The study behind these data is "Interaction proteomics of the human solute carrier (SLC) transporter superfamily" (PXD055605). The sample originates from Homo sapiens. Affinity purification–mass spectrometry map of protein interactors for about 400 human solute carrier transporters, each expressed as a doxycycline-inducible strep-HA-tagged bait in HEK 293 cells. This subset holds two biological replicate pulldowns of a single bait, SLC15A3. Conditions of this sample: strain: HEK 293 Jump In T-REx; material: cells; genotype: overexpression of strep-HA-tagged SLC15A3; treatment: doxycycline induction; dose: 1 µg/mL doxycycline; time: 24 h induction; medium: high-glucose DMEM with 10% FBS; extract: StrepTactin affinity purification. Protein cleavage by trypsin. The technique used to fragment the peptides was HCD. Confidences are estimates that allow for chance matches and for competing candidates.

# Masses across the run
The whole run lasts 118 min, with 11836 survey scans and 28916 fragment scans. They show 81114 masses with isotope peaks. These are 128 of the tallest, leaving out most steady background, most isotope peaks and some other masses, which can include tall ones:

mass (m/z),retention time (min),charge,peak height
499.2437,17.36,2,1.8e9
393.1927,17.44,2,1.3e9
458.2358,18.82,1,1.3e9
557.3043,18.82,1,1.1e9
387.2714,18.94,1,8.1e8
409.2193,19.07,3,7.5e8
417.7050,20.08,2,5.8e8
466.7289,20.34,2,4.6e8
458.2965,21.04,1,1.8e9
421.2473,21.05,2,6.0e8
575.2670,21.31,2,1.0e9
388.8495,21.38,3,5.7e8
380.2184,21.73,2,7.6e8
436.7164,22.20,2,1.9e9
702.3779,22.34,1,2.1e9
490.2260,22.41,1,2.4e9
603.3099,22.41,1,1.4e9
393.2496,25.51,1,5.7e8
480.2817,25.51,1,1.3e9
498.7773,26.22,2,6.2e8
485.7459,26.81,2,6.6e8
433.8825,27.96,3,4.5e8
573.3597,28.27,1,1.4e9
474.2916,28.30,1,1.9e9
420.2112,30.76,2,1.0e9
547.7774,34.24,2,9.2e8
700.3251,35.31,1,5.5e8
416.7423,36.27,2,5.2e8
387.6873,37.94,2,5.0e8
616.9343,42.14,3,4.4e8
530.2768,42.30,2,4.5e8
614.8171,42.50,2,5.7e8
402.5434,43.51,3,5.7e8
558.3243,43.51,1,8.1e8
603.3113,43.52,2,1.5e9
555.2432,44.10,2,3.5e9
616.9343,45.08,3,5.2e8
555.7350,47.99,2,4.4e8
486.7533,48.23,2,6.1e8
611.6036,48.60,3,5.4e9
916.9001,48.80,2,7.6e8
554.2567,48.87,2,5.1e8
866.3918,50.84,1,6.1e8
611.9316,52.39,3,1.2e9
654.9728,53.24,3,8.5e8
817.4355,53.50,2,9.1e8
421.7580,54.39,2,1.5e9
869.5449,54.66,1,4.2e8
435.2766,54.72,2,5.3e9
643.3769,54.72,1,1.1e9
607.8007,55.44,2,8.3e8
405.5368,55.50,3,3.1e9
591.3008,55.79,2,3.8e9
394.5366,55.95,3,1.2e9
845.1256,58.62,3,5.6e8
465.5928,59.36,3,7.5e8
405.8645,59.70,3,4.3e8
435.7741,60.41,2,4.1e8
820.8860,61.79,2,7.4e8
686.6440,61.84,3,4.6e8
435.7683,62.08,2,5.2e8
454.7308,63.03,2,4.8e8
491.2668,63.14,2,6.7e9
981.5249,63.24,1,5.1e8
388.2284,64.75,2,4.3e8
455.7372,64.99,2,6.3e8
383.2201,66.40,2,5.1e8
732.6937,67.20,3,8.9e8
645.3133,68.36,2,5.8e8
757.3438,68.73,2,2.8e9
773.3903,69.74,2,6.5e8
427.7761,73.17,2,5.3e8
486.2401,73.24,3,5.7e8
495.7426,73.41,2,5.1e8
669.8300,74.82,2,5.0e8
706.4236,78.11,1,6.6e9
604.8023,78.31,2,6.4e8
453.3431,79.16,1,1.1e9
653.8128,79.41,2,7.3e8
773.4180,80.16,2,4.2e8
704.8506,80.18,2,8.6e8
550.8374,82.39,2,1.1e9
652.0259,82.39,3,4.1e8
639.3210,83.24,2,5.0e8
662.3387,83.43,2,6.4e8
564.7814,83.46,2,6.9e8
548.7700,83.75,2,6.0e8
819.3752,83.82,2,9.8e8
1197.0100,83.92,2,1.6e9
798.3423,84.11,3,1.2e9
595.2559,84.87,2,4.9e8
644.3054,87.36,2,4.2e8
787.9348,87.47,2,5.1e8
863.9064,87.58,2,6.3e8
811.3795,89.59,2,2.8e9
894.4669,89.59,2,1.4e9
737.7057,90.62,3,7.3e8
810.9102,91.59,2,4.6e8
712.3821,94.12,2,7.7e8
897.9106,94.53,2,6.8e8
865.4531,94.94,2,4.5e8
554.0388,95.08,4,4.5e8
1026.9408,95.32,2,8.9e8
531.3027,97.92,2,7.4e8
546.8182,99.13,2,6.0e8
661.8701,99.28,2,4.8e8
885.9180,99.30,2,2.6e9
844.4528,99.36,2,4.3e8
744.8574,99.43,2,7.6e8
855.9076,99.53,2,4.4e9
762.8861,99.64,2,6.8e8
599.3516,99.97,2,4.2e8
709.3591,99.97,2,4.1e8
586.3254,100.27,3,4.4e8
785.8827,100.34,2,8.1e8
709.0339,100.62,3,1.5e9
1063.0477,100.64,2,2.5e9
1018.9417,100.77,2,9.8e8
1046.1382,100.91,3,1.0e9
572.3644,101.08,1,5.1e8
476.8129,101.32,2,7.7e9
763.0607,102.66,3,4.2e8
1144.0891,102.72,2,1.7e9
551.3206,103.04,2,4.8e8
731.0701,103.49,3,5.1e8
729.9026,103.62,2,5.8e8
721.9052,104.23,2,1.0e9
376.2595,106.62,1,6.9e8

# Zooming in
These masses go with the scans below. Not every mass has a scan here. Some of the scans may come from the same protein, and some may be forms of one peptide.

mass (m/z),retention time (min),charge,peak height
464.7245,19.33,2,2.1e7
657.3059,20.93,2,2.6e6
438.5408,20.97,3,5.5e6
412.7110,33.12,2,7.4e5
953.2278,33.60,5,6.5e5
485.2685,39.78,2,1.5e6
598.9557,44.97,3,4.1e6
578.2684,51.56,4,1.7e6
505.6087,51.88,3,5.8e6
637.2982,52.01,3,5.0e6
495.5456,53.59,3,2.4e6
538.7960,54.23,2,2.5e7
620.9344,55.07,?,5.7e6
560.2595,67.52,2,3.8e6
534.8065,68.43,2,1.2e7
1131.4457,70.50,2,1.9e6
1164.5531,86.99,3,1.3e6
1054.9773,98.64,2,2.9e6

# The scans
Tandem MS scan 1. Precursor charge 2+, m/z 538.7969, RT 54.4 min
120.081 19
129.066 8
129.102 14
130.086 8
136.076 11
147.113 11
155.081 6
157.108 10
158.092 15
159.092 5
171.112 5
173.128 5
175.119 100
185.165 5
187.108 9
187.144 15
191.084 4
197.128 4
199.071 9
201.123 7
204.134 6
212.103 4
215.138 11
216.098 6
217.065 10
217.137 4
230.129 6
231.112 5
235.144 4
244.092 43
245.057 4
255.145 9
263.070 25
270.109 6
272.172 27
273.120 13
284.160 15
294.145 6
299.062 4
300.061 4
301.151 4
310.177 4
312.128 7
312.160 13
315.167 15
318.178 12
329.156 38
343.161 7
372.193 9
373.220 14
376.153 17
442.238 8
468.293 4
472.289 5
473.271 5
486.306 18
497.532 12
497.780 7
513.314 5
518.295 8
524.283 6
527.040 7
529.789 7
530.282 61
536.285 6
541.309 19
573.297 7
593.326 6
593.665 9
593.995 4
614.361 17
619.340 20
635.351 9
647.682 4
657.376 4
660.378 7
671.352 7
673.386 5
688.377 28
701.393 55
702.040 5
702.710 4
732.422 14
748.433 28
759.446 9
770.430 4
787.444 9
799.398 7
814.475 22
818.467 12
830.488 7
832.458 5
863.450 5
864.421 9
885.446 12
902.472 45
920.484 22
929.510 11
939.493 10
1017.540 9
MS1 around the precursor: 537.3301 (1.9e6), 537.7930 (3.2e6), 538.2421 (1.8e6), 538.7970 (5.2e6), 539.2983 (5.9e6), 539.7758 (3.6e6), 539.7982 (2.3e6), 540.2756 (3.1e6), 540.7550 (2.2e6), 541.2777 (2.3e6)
Assigned peaks:
ion	m/z
y1 +R	175.119
y4 +FVD	536.285
y5 +V	635.351
y5^2	318.178
y6 +I	748.433
y8 +GD	920.484
b3 +RGD	329.156
b4 +I	442.238
b5 +V	541.309
b6 +F	688.377
b7 +V	787.444
b8 +D	902.472
y1-H2O	157.108
y1-NH3	158.092
y2-NH3	273.120
b3-NH3	312.128
b5-NH3	524.283
b6-NH3	671.352
b8-NH3	885.446
a5	513.314
a6	660.378
a7	759.446
prec-H2O^2	529.789
prec-NH3^2	530.282
Imm-F	120.081
Leading candidate: RGDIVFVDR
ID confidence: 99%

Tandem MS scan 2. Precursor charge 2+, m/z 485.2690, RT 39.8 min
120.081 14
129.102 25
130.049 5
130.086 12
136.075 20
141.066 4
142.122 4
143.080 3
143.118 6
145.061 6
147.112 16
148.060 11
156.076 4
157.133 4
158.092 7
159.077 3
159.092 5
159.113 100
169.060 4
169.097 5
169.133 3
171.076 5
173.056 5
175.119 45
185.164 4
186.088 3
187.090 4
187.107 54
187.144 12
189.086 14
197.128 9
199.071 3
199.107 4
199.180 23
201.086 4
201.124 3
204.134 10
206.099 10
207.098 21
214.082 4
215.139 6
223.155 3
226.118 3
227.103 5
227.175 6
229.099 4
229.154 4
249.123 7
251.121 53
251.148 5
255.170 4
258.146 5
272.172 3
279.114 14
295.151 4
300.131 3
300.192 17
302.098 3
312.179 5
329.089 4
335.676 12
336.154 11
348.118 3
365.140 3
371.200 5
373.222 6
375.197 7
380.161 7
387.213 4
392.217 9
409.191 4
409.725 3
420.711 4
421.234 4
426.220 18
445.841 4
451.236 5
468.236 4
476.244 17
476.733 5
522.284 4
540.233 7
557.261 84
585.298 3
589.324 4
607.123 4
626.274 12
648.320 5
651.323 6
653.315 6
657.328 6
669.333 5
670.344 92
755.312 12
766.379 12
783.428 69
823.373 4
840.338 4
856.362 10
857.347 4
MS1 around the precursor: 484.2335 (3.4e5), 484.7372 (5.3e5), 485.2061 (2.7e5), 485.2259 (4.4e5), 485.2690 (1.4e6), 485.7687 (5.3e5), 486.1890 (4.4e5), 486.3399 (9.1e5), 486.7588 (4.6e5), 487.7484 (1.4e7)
Assigned peaks:
ion	m/z
y1 +R	175.119
y2 +H	312.179
y3 +N	426.220
y4 +M	557.261
y5 +I	670.344
y5^2	335.676
y6 +I	783.428
y6^2	392.217
b2 +SV	187.107
b3 +I	300.192
y1-NH3	158.092
y2-NH3	295.151
y3-NH3	409.191
y4-NH3	540.233
y5-NH3	653.315
b2-H2O	169.097
a2	159.113
internal II-CO	199.180
internal II	227.175
Leading candidate: SVIIMNHR
ID confidence: 99%

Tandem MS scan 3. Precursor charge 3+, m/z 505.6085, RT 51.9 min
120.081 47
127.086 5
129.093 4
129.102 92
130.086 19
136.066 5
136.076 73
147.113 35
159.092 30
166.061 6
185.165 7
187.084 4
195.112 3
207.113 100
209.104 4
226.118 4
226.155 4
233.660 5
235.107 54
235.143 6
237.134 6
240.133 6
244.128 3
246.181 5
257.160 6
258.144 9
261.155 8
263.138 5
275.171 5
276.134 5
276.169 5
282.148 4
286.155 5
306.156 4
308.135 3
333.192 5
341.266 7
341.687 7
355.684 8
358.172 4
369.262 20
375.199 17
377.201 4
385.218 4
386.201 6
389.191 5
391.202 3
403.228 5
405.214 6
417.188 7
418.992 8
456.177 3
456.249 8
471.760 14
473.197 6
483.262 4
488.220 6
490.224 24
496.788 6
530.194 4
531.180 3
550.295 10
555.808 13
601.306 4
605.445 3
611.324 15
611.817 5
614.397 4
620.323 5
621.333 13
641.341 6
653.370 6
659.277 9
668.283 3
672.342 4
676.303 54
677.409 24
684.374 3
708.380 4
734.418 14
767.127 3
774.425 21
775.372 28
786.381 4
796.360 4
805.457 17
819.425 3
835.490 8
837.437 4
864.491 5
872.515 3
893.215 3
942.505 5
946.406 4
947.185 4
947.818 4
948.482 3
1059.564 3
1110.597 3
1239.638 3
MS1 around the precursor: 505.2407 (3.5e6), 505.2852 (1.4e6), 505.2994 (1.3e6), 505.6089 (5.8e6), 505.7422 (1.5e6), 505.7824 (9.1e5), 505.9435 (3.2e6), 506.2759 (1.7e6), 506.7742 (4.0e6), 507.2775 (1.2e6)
Assigned peaks:
ion	m/z
y1 +K	147.113
y2 +Q	275.171
y3 +Q	403.228
y4 +F	550.295
y5 +A	621.333
y6 +L	734.418
y7 +A	805.457
y8 +H	942.505
y8^2	471.760
y10 +PA	1110.597
y10^2	555.808
y11 +E	1239.638
y11^2	620.323
y12^2 +K	684.374
b2 +FK	276.169
b3 +E	405.214
b6^2 +PAH	355.684
b7^2 +A	391.202
b9^2 +LA	483.262
y1-H2O	129.102
y1-NH3	130.086
y2-H2O	257.160
y2-NH3	258.144
y3-H2O	385.218
y3-NH3	386.201
y11-H2O^2	611.324
b9-NH3	948.482
b11-H2O^2	611.817
internal PAH	306.156
Imm-F	120.081
Leading candidate: FKEPAHALAFQQK
ID confidence: 99%
Probable co-eluting peptide: AYVWDNNK, 2+, precursor 505.24. Ions: b2 235.107, y2 261.155, y3 375.199, y4 490.224, y5 676.303, y6 775.372

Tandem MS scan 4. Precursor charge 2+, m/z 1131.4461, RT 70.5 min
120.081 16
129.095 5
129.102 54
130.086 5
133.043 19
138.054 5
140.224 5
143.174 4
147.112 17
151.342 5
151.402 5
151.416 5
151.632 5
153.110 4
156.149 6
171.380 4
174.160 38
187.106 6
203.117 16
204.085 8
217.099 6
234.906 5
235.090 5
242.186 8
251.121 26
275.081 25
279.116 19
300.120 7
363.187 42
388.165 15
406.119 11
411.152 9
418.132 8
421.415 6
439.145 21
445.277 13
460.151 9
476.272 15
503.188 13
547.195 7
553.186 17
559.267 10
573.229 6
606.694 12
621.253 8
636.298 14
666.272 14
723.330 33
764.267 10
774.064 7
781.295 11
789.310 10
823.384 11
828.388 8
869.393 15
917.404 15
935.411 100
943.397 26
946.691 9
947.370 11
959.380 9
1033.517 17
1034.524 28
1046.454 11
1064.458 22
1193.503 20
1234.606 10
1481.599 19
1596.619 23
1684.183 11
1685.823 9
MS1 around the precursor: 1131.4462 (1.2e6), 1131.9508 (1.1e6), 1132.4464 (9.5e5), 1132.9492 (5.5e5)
Assigned peaks:
ion	m/z
y1 +K	147.112
y3 +SE	363.187
y4 +I	476.272
y5 +C[+57.0215]	636.298
y6 +S	723.330
y8 +PD	935.411
y9 +E	1064.458
y10 +E	1193.503
y12 +C[+57.0215]Q	1481.599
y13 +D	1596.619
b2 +FM	279.116
b3 +C[+57.0215]	439.145
b4 +N	553.186
b5 +L	666.272
b6 +D	781.295
y1-H2O	129.102
y1-NH3	130.086
y8-H2O	917.404
y9-H2O	1046.454
b6-NH3	764.267
a2	251.121
a3	411.152
internal C[+57.0215]N	275.081
internal PDS	300.120
internal C[+57.0215]NL	388.165
internal MC[+57.0215]N	406.119
internal PDSC[+57.0215]	460.151
internal C[+57.0215]NLD	503.188
internal PDSC[+57.0215]I	573.229
Imm-F	120.081
Imm-C(cam)	133.043
Leading candidate: FMC[+57.0215]NLDC[+57.0215]QEEPDSC[+57.0215]ISEK
ID confidence: 99%

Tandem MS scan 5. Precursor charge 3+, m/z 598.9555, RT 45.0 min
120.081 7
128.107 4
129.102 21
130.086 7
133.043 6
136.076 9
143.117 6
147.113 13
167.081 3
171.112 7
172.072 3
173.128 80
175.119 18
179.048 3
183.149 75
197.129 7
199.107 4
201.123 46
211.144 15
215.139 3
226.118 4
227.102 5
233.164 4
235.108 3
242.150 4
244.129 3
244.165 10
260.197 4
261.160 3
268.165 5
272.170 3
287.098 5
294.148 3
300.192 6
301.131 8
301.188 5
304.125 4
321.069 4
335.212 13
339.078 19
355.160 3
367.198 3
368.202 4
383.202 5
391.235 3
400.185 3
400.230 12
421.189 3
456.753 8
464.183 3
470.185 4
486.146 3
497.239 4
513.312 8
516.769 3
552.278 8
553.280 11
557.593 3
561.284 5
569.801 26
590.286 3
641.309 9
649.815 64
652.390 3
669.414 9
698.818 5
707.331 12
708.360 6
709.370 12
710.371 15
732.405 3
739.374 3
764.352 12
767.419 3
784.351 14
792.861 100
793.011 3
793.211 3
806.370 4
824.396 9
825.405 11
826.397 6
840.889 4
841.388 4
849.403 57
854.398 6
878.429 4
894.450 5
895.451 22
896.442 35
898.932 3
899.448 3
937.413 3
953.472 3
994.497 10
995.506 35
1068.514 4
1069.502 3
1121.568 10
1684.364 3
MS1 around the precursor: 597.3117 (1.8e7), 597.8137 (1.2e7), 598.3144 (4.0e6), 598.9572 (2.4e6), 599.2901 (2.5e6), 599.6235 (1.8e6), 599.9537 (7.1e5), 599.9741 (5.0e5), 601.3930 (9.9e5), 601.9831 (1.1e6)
Assigned peaks:
ion	m/z
y1 +R	175.119
y3 +PQ	400.230
y4 +L	513.312
y5 +R	669.414
y5^2	335.212
y7^2 +QD	456.753
y9^2 +PE	569.801
y10^2 +C[+57.0215]	649.815
y11^2 +D	707.331
y12^2 +N	764.352
y13^2 +G	792.861
y14^2 +L	849.403
b2 +PL	211.144
b3 +G	268.165
b5 +ND	497.239
y3-NH3	383.202
y5-NH3	652.390
y6-NH3	767.419
y9-NH3	1121.568
y9-NH3^2	561.284
y10-NH3^2	641.309
y11-NH3^2	698.818
y13-NH3^2	784.351
y14-NH3^2	840.889
a2	183.149
internal LG-CO	143.117
internal LG	171.112
internal GN	172.072
internal PE-CO	199.107
internal PQ	226.118
internal PE	227.102
internal GND	287.098
internal PEQ	355.160
internal LGND	400.185
internal PEQD	470.185
internal PEQDRL	739.374
Imm-C(cam)	133.043
y14-NH3^2 iso1	841.388
Leading candidate: PLGNDC[+57.0215]PEQDRLPQR
ID confidence: 99%

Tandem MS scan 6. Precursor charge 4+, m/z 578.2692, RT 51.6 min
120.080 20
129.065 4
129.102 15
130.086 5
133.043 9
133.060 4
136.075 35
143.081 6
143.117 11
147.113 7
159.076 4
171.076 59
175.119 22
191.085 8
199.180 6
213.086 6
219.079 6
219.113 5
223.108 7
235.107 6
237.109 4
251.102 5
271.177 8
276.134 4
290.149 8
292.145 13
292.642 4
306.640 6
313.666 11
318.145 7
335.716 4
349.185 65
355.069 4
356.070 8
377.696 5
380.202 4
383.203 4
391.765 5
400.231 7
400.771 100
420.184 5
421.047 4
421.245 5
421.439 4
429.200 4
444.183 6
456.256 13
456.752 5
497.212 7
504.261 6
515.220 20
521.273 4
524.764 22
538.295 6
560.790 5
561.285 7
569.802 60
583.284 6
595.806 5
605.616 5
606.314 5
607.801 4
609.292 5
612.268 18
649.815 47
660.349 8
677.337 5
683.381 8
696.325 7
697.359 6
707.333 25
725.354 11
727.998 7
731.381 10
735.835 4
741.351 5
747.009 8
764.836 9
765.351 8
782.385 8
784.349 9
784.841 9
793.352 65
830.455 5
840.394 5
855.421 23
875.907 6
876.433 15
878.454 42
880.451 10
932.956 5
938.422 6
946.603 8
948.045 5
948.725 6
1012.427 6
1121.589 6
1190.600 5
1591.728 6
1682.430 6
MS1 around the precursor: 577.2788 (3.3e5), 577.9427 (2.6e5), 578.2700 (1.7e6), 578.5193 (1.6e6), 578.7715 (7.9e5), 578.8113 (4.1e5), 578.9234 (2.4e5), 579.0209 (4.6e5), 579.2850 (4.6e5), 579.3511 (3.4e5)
Compared with scan 5, the neutral mass is about 515.20 Da heavier. The peaks in common include that scan's y1, y3, y7^2, y9^2, y10^2 and y11^2. Shifted by that mass: scan 5's b5 to 1012.427 (b10 here).
Assigned peaks:
ion	m/z
y1 +R	175.119
y3 +PQ	400.231
y7^2	456.752
y8^2 +E	521.273
y9^2 +P	569.802
y9^3	380.202
y10^2 +C[+57.0215]	649.815
y11^2 +D	707.333
y12^2 +N[+0.9840]	764.836
y13^2 +G	793.352
y18^3	727.998
y19^3 +G	747.009
b2 +AG	129.065
b5 +DRD	515.220
b6 +P	612.268
b6^2	306.640
b7 +L	725.354
b8 +G	782.385
b10 +N[+0.9840]D	1012.427
y3-NH3	383.203
y9-H2O^2	560.790
y9-NH3^2	561.285
y13-H2O^2	784.349
y13-NH3^2	784.841
b5-H2O	497.212
b8-NH3	765.351
a7	697.359
internal GDRD	444.183
Imm-C(cam)	133.043
Leading candidate: AGDRDPLGN[+0.9840]DC[+57.0215]PEQDRLPQR
ID confidence: 99%

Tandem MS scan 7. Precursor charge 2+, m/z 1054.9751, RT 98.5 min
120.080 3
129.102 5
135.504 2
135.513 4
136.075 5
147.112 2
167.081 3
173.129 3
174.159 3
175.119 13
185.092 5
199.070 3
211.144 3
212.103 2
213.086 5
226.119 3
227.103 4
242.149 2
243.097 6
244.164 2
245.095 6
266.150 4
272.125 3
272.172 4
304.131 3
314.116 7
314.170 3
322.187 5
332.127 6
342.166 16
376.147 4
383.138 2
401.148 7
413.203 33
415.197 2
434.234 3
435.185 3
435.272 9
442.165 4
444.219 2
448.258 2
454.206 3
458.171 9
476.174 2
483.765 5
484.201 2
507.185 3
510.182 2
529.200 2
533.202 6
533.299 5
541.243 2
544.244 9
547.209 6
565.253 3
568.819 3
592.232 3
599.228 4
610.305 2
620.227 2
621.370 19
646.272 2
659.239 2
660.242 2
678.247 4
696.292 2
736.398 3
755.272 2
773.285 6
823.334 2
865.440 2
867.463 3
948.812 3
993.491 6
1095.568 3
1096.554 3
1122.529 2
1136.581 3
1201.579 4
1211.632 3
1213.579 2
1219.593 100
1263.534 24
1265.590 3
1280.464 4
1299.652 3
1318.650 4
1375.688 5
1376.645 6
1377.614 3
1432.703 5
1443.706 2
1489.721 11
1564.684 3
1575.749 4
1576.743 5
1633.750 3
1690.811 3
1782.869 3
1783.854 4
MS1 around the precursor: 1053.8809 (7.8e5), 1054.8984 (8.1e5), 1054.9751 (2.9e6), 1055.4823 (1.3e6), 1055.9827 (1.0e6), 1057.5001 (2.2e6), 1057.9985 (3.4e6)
Assigned peaks:
ion	m/z
y1 +R	175.119
y2 +F	322.187
y3 +L	435.272
y5 +SV	621.370
y6 +D	736.398
y7 +E	865.440
y8 +Q	993.491
y9 +E	1122.529
y10 +P	1219.593
y10^2	610.305
y11 +V	1318.650
y12 +G	1375.688
y13 +G	1432.703
y14 +G	1489.721
y15 +S	1576.743
y16 +G	1633.750
y17 +G	1690.811
b2 +[+42.0106]-AM	245.095
b3 +S	332.127
b5 +SG	476.174
b6 +G	533.202
b7 +S	620.227
y10-H2O	1201.579
b3-H2O	314.116
b4-H2O	401.148
b5-H2O	458.171
b8-H2O	659.239
b10-H2O	773.285
a3	304.131
internal PE	227.103
internal PEQE	484.201
internal PEQED	599.228
Imm-F	120.080
Leading candidate: [+42.0106]-AMSSGGSGGGVPEQEDSVLFR
ID confidence: 90%

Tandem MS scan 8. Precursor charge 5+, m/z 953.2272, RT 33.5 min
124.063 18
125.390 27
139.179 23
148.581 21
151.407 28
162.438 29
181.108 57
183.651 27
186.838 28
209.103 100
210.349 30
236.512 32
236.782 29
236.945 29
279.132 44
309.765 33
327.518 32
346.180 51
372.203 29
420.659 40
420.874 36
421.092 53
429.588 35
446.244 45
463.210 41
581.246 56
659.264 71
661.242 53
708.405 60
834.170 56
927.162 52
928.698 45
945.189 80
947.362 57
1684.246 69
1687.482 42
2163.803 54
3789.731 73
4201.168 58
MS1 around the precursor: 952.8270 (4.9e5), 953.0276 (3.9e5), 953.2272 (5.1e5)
Assigned peaks: no assignments
Leading candidate: unidentified

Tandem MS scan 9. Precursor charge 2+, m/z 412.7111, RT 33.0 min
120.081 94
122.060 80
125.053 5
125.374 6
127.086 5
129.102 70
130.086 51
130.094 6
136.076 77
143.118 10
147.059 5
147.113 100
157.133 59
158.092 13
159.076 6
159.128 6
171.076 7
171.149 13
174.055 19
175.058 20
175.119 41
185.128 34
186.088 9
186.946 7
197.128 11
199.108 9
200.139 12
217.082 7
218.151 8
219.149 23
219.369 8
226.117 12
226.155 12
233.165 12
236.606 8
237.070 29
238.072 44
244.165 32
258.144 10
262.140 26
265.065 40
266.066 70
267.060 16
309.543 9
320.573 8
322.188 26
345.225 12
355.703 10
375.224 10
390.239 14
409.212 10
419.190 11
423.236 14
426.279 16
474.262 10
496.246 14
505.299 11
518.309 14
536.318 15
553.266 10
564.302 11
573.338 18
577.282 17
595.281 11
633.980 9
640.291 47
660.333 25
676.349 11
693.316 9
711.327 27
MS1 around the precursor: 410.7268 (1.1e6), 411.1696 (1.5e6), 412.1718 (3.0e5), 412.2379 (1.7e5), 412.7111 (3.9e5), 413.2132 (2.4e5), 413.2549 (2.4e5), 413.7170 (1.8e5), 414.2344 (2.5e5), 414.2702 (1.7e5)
Assigned peaks:
ion	m/z
y1 +K	147.113
y2 +D	262.140
y3 +F	409.212
y4 +S	496.246
y5 +G	553.266
y6 +S	640.291
y7 +A	711.327
b2 +LA	185.128
y1-H2O	129.102
y1-NH3	130.086
y7-H2O	693.316
a2	157.133
a3	244.165
Imm-F	120.081
Leading candidate: LASGSFDK
ID confidence: 99%

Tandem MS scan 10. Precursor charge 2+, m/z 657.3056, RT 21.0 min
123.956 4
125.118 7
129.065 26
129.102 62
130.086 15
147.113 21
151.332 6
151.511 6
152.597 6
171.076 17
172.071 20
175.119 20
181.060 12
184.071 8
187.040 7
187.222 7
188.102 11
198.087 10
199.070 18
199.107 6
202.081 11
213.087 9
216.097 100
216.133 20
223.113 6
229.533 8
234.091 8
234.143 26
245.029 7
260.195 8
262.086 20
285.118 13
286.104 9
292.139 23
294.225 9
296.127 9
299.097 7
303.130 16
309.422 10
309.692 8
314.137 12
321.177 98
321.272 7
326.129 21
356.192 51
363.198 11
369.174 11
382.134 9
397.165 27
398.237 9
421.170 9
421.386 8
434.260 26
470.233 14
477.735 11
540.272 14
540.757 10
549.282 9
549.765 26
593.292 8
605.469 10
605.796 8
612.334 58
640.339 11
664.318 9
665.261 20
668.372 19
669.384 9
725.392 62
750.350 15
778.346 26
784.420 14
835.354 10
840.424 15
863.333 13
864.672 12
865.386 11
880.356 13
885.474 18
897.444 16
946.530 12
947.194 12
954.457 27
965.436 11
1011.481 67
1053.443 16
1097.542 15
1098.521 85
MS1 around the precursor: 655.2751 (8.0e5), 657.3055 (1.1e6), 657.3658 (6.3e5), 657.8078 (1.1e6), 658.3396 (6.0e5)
Assigned peaks:
ion	m/z
y1 +K	147.113
y2 +S	234.143
y3 +S	321.177
y4 +I	434.260
y6 +PH	668.372
y7 +G	725.392
y7^2	363.198
y8 +D	840.424
y9 +G	897.444
y10 +G	954.457
y10^2	477.735
y11 +G	1011.481
y12 +S	1098.521
y12^2	549.765
b2 +TN	216.097
b3 +S	303.130
b10	880.356
y1-H2O	129.102
y1-NH3	130.086
y2-H2O	216.133
y12-H2O^2	540.757
b2-H2O	198.087
b2-NH3	199.070
b3-H2O	285.118
b3-NH3	286.104
b10-NH3	863.333
a2	188.102
internal GGG	172.071
internal NS-H2O	184.071
internal NS	202.081
internal GPH	292.139
Leading candidate: TNSGGGDGPHISSK
ID confidence: 99%

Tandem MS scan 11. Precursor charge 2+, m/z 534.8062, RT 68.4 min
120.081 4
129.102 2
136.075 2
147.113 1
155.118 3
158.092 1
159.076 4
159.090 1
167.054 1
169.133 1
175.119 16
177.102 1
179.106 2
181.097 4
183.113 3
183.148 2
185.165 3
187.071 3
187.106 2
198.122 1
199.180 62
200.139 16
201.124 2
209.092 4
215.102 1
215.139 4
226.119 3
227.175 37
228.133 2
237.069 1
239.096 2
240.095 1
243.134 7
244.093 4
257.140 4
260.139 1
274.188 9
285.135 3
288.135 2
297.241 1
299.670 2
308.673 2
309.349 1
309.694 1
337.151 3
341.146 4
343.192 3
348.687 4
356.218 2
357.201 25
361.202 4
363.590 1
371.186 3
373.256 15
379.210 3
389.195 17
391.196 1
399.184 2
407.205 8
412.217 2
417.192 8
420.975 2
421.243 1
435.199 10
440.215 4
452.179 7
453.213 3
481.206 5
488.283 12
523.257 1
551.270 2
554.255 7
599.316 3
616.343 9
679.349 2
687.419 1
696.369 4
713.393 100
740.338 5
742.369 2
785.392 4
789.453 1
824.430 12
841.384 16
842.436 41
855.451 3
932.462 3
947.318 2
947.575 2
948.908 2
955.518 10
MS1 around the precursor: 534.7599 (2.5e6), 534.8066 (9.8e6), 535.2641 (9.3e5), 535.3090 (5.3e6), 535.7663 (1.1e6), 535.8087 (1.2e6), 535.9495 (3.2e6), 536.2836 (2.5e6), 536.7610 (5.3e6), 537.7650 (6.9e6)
Assigned peaks:
ion	m/z
y1 +R	175.119
y2 +V	274.188
y3 +V	373.256
y4 +D	488.283
y5 +Q	616.343
y5^2	308.673
y6 +P	713.393
y6^2	357.201
y7 +E	842.436
y8 +L	955.518
b2 +IL	227.175
b3 +E	356.218
y1-NH3	158.092
y5-NH3	599.316
y5-H2O^2	299.670
y6-NH3^2	348.687
y7-H2O	824.430
a2	199.180
internal DV-CO	187.106
internal PQ-CO	198.122
internal DV	215.102
internal LE-CO	215.139
internal PQ	226.119
internal LE	243.134
internal QD	244.093
internal PQD	341.146
internal PQDV	440.215
Leading candidate: ILEPQDVVR
ID confidence: 99%

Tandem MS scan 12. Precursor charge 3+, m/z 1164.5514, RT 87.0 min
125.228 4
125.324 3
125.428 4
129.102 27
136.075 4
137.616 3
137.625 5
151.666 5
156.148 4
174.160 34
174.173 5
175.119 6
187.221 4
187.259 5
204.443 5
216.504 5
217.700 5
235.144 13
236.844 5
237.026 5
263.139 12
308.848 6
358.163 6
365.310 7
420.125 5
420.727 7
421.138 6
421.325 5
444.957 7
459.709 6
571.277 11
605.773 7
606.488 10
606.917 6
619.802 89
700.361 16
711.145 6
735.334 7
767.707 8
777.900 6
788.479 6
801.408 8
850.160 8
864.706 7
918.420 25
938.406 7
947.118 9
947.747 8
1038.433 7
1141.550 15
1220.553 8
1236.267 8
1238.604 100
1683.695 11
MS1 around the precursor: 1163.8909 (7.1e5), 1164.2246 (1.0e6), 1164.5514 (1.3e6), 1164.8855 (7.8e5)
Assigned peaks:
ion	m/z
y1 +R	175.119
y6	700.361
y7 +T	801.408
y10 +PNE	1141.550
y10^2	571.277
y11 +P	1238.604
y11^2	619.802
b2 +VY	263.139
a2	235.144
internal IED	358.163
Imm-Y	136.075
Leading candidate: VYIEDDIKDNSNVSNNNGFIPPNETPEEAVR via the M+2 peak
ID confidence: 35%
Close rivals: VYIEDDIKDNSNVSNNN[+0.9840]GFIPPNETPEEAVR via the M+1 peak, probability 10%
A deamidated peptide is hard to tell from a heavier isotope of the unmodified one.

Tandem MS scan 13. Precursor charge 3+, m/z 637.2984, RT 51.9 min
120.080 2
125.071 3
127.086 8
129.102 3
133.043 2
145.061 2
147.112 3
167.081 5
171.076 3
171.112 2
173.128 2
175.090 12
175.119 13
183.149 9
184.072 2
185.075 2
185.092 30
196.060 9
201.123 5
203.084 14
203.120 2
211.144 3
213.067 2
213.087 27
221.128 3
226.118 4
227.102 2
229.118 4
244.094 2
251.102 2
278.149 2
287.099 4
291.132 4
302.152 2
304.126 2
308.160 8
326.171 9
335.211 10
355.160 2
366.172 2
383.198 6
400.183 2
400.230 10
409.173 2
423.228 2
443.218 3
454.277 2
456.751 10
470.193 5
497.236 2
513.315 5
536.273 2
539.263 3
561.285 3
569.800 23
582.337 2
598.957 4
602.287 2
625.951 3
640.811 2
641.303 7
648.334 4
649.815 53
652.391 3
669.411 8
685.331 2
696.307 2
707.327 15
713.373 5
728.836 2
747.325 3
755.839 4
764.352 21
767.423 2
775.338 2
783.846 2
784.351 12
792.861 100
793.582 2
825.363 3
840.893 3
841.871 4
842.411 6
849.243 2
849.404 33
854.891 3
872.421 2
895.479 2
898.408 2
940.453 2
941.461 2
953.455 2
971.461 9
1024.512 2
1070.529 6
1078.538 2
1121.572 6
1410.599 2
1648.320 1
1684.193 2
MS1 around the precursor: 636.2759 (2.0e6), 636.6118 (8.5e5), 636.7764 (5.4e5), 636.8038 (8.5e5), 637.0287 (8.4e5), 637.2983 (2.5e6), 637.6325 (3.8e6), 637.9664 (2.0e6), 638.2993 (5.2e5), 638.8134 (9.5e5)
Against scan 5, the neutral mass is about 115.03 Da heavier. Recurring here: that scan's y5^2, y7^2, y9^2, y10^2, y11^2, y12^2, y13^2 and y14^2. Moved by the same mass: scan 5's b2 to 326.171 (b3 here).
Assigned peaks:
ion	m/z
y1 +R	175.119
y3 +PQ	400.230
y4 +L	513.315
y5 +R	669.411
y5^2	335.211
y7^2 +QD	456.751
y9^2 +PE	569.800
y10^2 +C[+57.0215]	649.815
y11^2 +D	707.327
y12^2 +N	764.352
y13^2 +G	792.861
y14^2 +L	849.404
y15^3 +P	598.957
b2 +DP	213.087
b3 +L	326.171
b5 +GN	497.236
b13^2	755.839
y5-NH3	652.391
y6-NH3	767.423
y7-NH3	895.479
y8-NH3	1024.512
y9-NH3	1121.572
y9-NH3^2	561.285
y10-H2O^2	640.811
y10-NH3^2	641.303
y13-NH3^2	784.351
y14-NH3^2	840.893
b3-H2O	308.160
b13-NH3^2	747.325
a2	185.092
internal LG	171.112
internal PL-CO	183.149
internal PL	211.144
internal PQ	226.118
internal PE	227.102
internal QD	244.094
internal GND	287.099
internal PEQ	355.160
internal LGND	400.183
Imm-C(cam)	133.043
Leading candidate: DPLGNDC[+57.0215]PEQDRLPQR
ID confidence: 99%

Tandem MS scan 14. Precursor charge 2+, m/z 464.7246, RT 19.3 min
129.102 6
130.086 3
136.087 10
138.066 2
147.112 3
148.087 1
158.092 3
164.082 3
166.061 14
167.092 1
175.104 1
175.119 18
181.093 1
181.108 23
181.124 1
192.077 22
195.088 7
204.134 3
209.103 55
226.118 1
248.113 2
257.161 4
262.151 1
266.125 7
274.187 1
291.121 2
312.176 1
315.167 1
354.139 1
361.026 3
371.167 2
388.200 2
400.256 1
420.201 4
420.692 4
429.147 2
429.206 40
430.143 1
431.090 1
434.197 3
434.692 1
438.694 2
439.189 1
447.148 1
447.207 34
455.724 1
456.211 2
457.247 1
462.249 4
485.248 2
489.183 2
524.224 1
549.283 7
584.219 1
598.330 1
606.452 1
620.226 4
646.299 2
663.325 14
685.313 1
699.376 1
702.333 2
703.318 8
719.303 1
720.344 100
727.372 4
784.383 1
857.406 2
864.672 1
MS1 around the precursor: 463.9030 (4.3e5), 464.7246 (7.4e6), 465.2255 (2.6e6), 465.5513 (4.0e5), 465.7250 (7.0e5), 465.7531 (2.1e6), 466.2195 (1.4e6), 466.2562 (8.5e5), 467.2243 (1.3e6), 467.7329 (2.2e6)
Assigned peaks:
ion	m/z
y1 +R	175.119
y2 +V	274.187
y4 +GM	462.249
y5 +S	549.283
y6 +N	663.325
y7 +G	720.344
y8 +H	857.406
y8^2	429.206
b2 +AH	209.103
b3 +G	266.125
b6 +NSG	524.224
y1-NH3	158.092
y2-NH3	257.161
y3-NH3	388.200
y6-NH3	646.299
y7-H2O	702.333
y7-NH3	703.318
y8-H2O^2	420.201
y8-NH3^2	420.692
b3-H2O	248.113
a2	181.108
prec-NH3^2	456.211
internal HG-CO	167.092
internal HG	195.088
Leading candidate: AHGNSGMVR
ID confidence: 99%

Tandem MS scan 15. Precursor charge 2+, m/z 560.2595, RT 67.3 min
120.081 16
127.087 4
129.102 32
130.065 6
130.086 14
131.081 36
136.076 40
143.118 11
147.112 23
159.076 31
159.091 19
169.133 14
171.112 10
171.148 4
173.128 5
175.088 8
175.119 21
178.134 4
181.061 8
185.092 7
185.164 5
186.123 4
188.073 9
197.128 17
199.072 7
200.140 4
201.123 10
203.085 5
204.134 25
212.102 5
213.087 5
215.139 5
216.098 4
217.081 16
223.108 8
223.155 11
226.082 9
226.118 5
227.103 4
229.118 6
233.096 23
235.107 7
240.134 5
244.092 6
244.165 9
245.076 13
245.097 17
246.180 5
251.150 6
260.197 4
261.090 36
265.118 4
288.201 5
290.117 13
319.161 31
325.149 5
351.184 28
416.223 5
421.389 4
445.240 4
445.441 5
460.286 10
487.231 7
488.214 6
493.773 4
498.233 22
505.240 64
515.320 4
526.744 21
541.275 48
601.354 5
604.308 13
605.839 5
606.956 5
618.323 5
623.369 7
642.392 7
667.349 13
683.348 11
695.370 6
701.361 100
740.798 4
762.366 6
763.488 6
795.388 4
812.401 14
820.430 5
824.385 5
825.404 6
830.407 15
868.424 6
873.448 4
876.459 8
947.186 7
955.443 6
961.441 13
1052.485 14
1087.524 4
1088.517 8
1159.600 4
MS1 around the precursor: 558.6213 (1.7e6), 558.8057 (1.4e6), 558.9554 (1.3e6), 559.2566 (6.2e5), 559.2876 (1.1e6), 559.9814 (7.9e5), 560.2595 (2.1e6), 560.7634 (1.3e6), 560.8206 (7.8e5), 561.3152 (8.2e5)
Assigned peaks: no assignments
Leading candidate: unknown

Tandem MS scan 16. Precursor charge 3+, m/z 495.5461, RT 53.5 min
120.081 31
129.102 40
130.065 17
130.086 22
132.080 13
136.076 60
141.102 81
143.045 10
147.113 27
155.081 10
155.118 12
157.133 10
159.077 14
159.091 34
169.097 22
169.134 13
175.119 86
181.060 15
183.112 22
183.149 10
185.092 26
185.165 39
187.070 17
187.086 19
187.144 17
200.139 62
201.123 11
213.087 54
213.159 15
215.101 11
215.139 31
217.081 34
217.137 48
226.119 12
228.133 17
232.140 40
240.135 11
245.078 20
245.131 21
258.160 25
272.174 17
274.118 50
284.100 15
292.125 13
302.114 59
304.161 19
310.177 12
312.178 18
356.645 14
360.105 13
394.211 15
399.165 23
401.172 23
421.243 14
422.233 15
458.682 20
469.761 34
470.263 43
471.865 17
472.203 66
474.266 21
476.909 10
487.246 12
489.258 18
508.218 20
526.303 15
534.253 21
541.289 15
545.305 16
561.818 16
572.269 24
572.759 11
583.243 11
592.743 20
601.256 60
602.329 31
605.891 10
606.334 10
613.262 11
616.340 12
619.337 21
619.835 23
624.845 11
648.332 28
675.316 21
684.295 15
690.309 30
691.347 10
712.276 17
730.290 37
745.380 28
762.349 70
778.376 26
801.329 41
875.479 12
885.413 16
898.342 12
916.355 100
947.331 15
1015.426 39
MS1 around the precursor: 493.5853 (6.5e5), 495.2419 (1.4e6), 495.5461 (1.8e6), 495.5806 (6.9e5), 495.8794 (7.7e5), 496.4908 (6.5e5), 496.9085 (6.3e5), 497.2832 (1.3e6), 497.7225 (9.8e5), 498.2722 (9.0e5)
Assigned peaks:
ion	m/z
y1 +R	175.119
y2 +H	312.178
y3 +C[+57.0215]	472.203
y4 +E	601.256
y5 +E	730.290
y6 +A	801.329
y6^2	401.172
y7 +D	916.355
y7^2	458.682
y8 +V	1015.426
y8^2	508.218
y11^3 +PDW	471.865
b2 +AP	169.097
b6	684.295
y4-H2O	583.243
y4-H2O^2	292.125
y5-H2O	712.276
y5-H2O^2	356.645
y7-H2O	898.342
y9-NH3^2	592.743
a2	141.102
internal PDW	399.165
internal PDWVD	613.262
Imm-W	159.091
Leading candidate: APDWVDAEEC[+57.0215]HR
ID confidence: 99%

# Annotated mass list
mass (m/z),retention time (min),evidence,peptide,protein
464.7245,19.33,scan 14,AHGNSGMVR,RPL35A
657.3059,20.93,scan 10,TNSGGGDGPHISSK,RBM33
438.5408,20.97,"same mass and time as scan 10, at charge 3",TNSGGGDGPHISSK,RBM33
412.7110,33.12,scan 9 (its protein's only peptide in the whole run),LASGSFDK,TBL1Y (or a close relative) (rests on one peptide)
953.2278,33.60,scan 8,unlabelled,-
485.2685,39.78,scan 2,SVIIMNHR,LCLAT1
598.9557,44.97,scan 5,PLGNDC[+57.0215]PEQDRLPQR,UBIAD1
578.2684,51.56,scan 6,AGDRDPLGN[+0.9840]DC[+57.0215]PEQDRLPQR,UBIAD1
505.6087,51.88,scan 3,FKEPAHALAFQQK,RBM33
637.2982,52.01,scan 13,DPLGNDC[+57.0215]PEQDRLPQR,UBIAD1
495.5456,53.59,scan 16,APDWVDAEEC[+57.0215]HR,HGS
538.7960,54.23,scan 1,RGDIVFVDR,SPTLC1
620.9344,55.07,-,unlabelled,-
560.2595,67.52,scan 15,unlabelled,-
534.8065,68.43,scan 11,ILEPQDVVR,UBIAD1
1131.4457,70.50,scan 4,FMC[+57.0215]NLDC[+57.0215]QEEPDSC[+57.0215]ISEK,GLA
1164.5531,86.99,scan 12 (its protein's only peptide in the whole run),VYIEDDIKDNSNVSNNNGFIPPNETPEEAVR via the M+2 peak (only a guess),"RNF139, if the peptide is right (rests on one peptide)"
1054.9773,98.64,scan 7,[+42.0106]-AMSSGGSGGGVPEQEDSVLFR,SMN1

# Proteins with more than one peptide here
- Scans 3 and 10: 2 peptides of RNA-binding protein 33 (RBM33, Q96EV2). These scans cover residues 971-984 and 1140-1152 of its 1170 residues.
- Scans 5, 6, 11 and 13: 4 peptides of UbiA prenyltransferase domain-containing protein 1 (UBIAD1, Q9Y5Z9). These scans cover residues 21-40 and 125-133 of its 338 residues.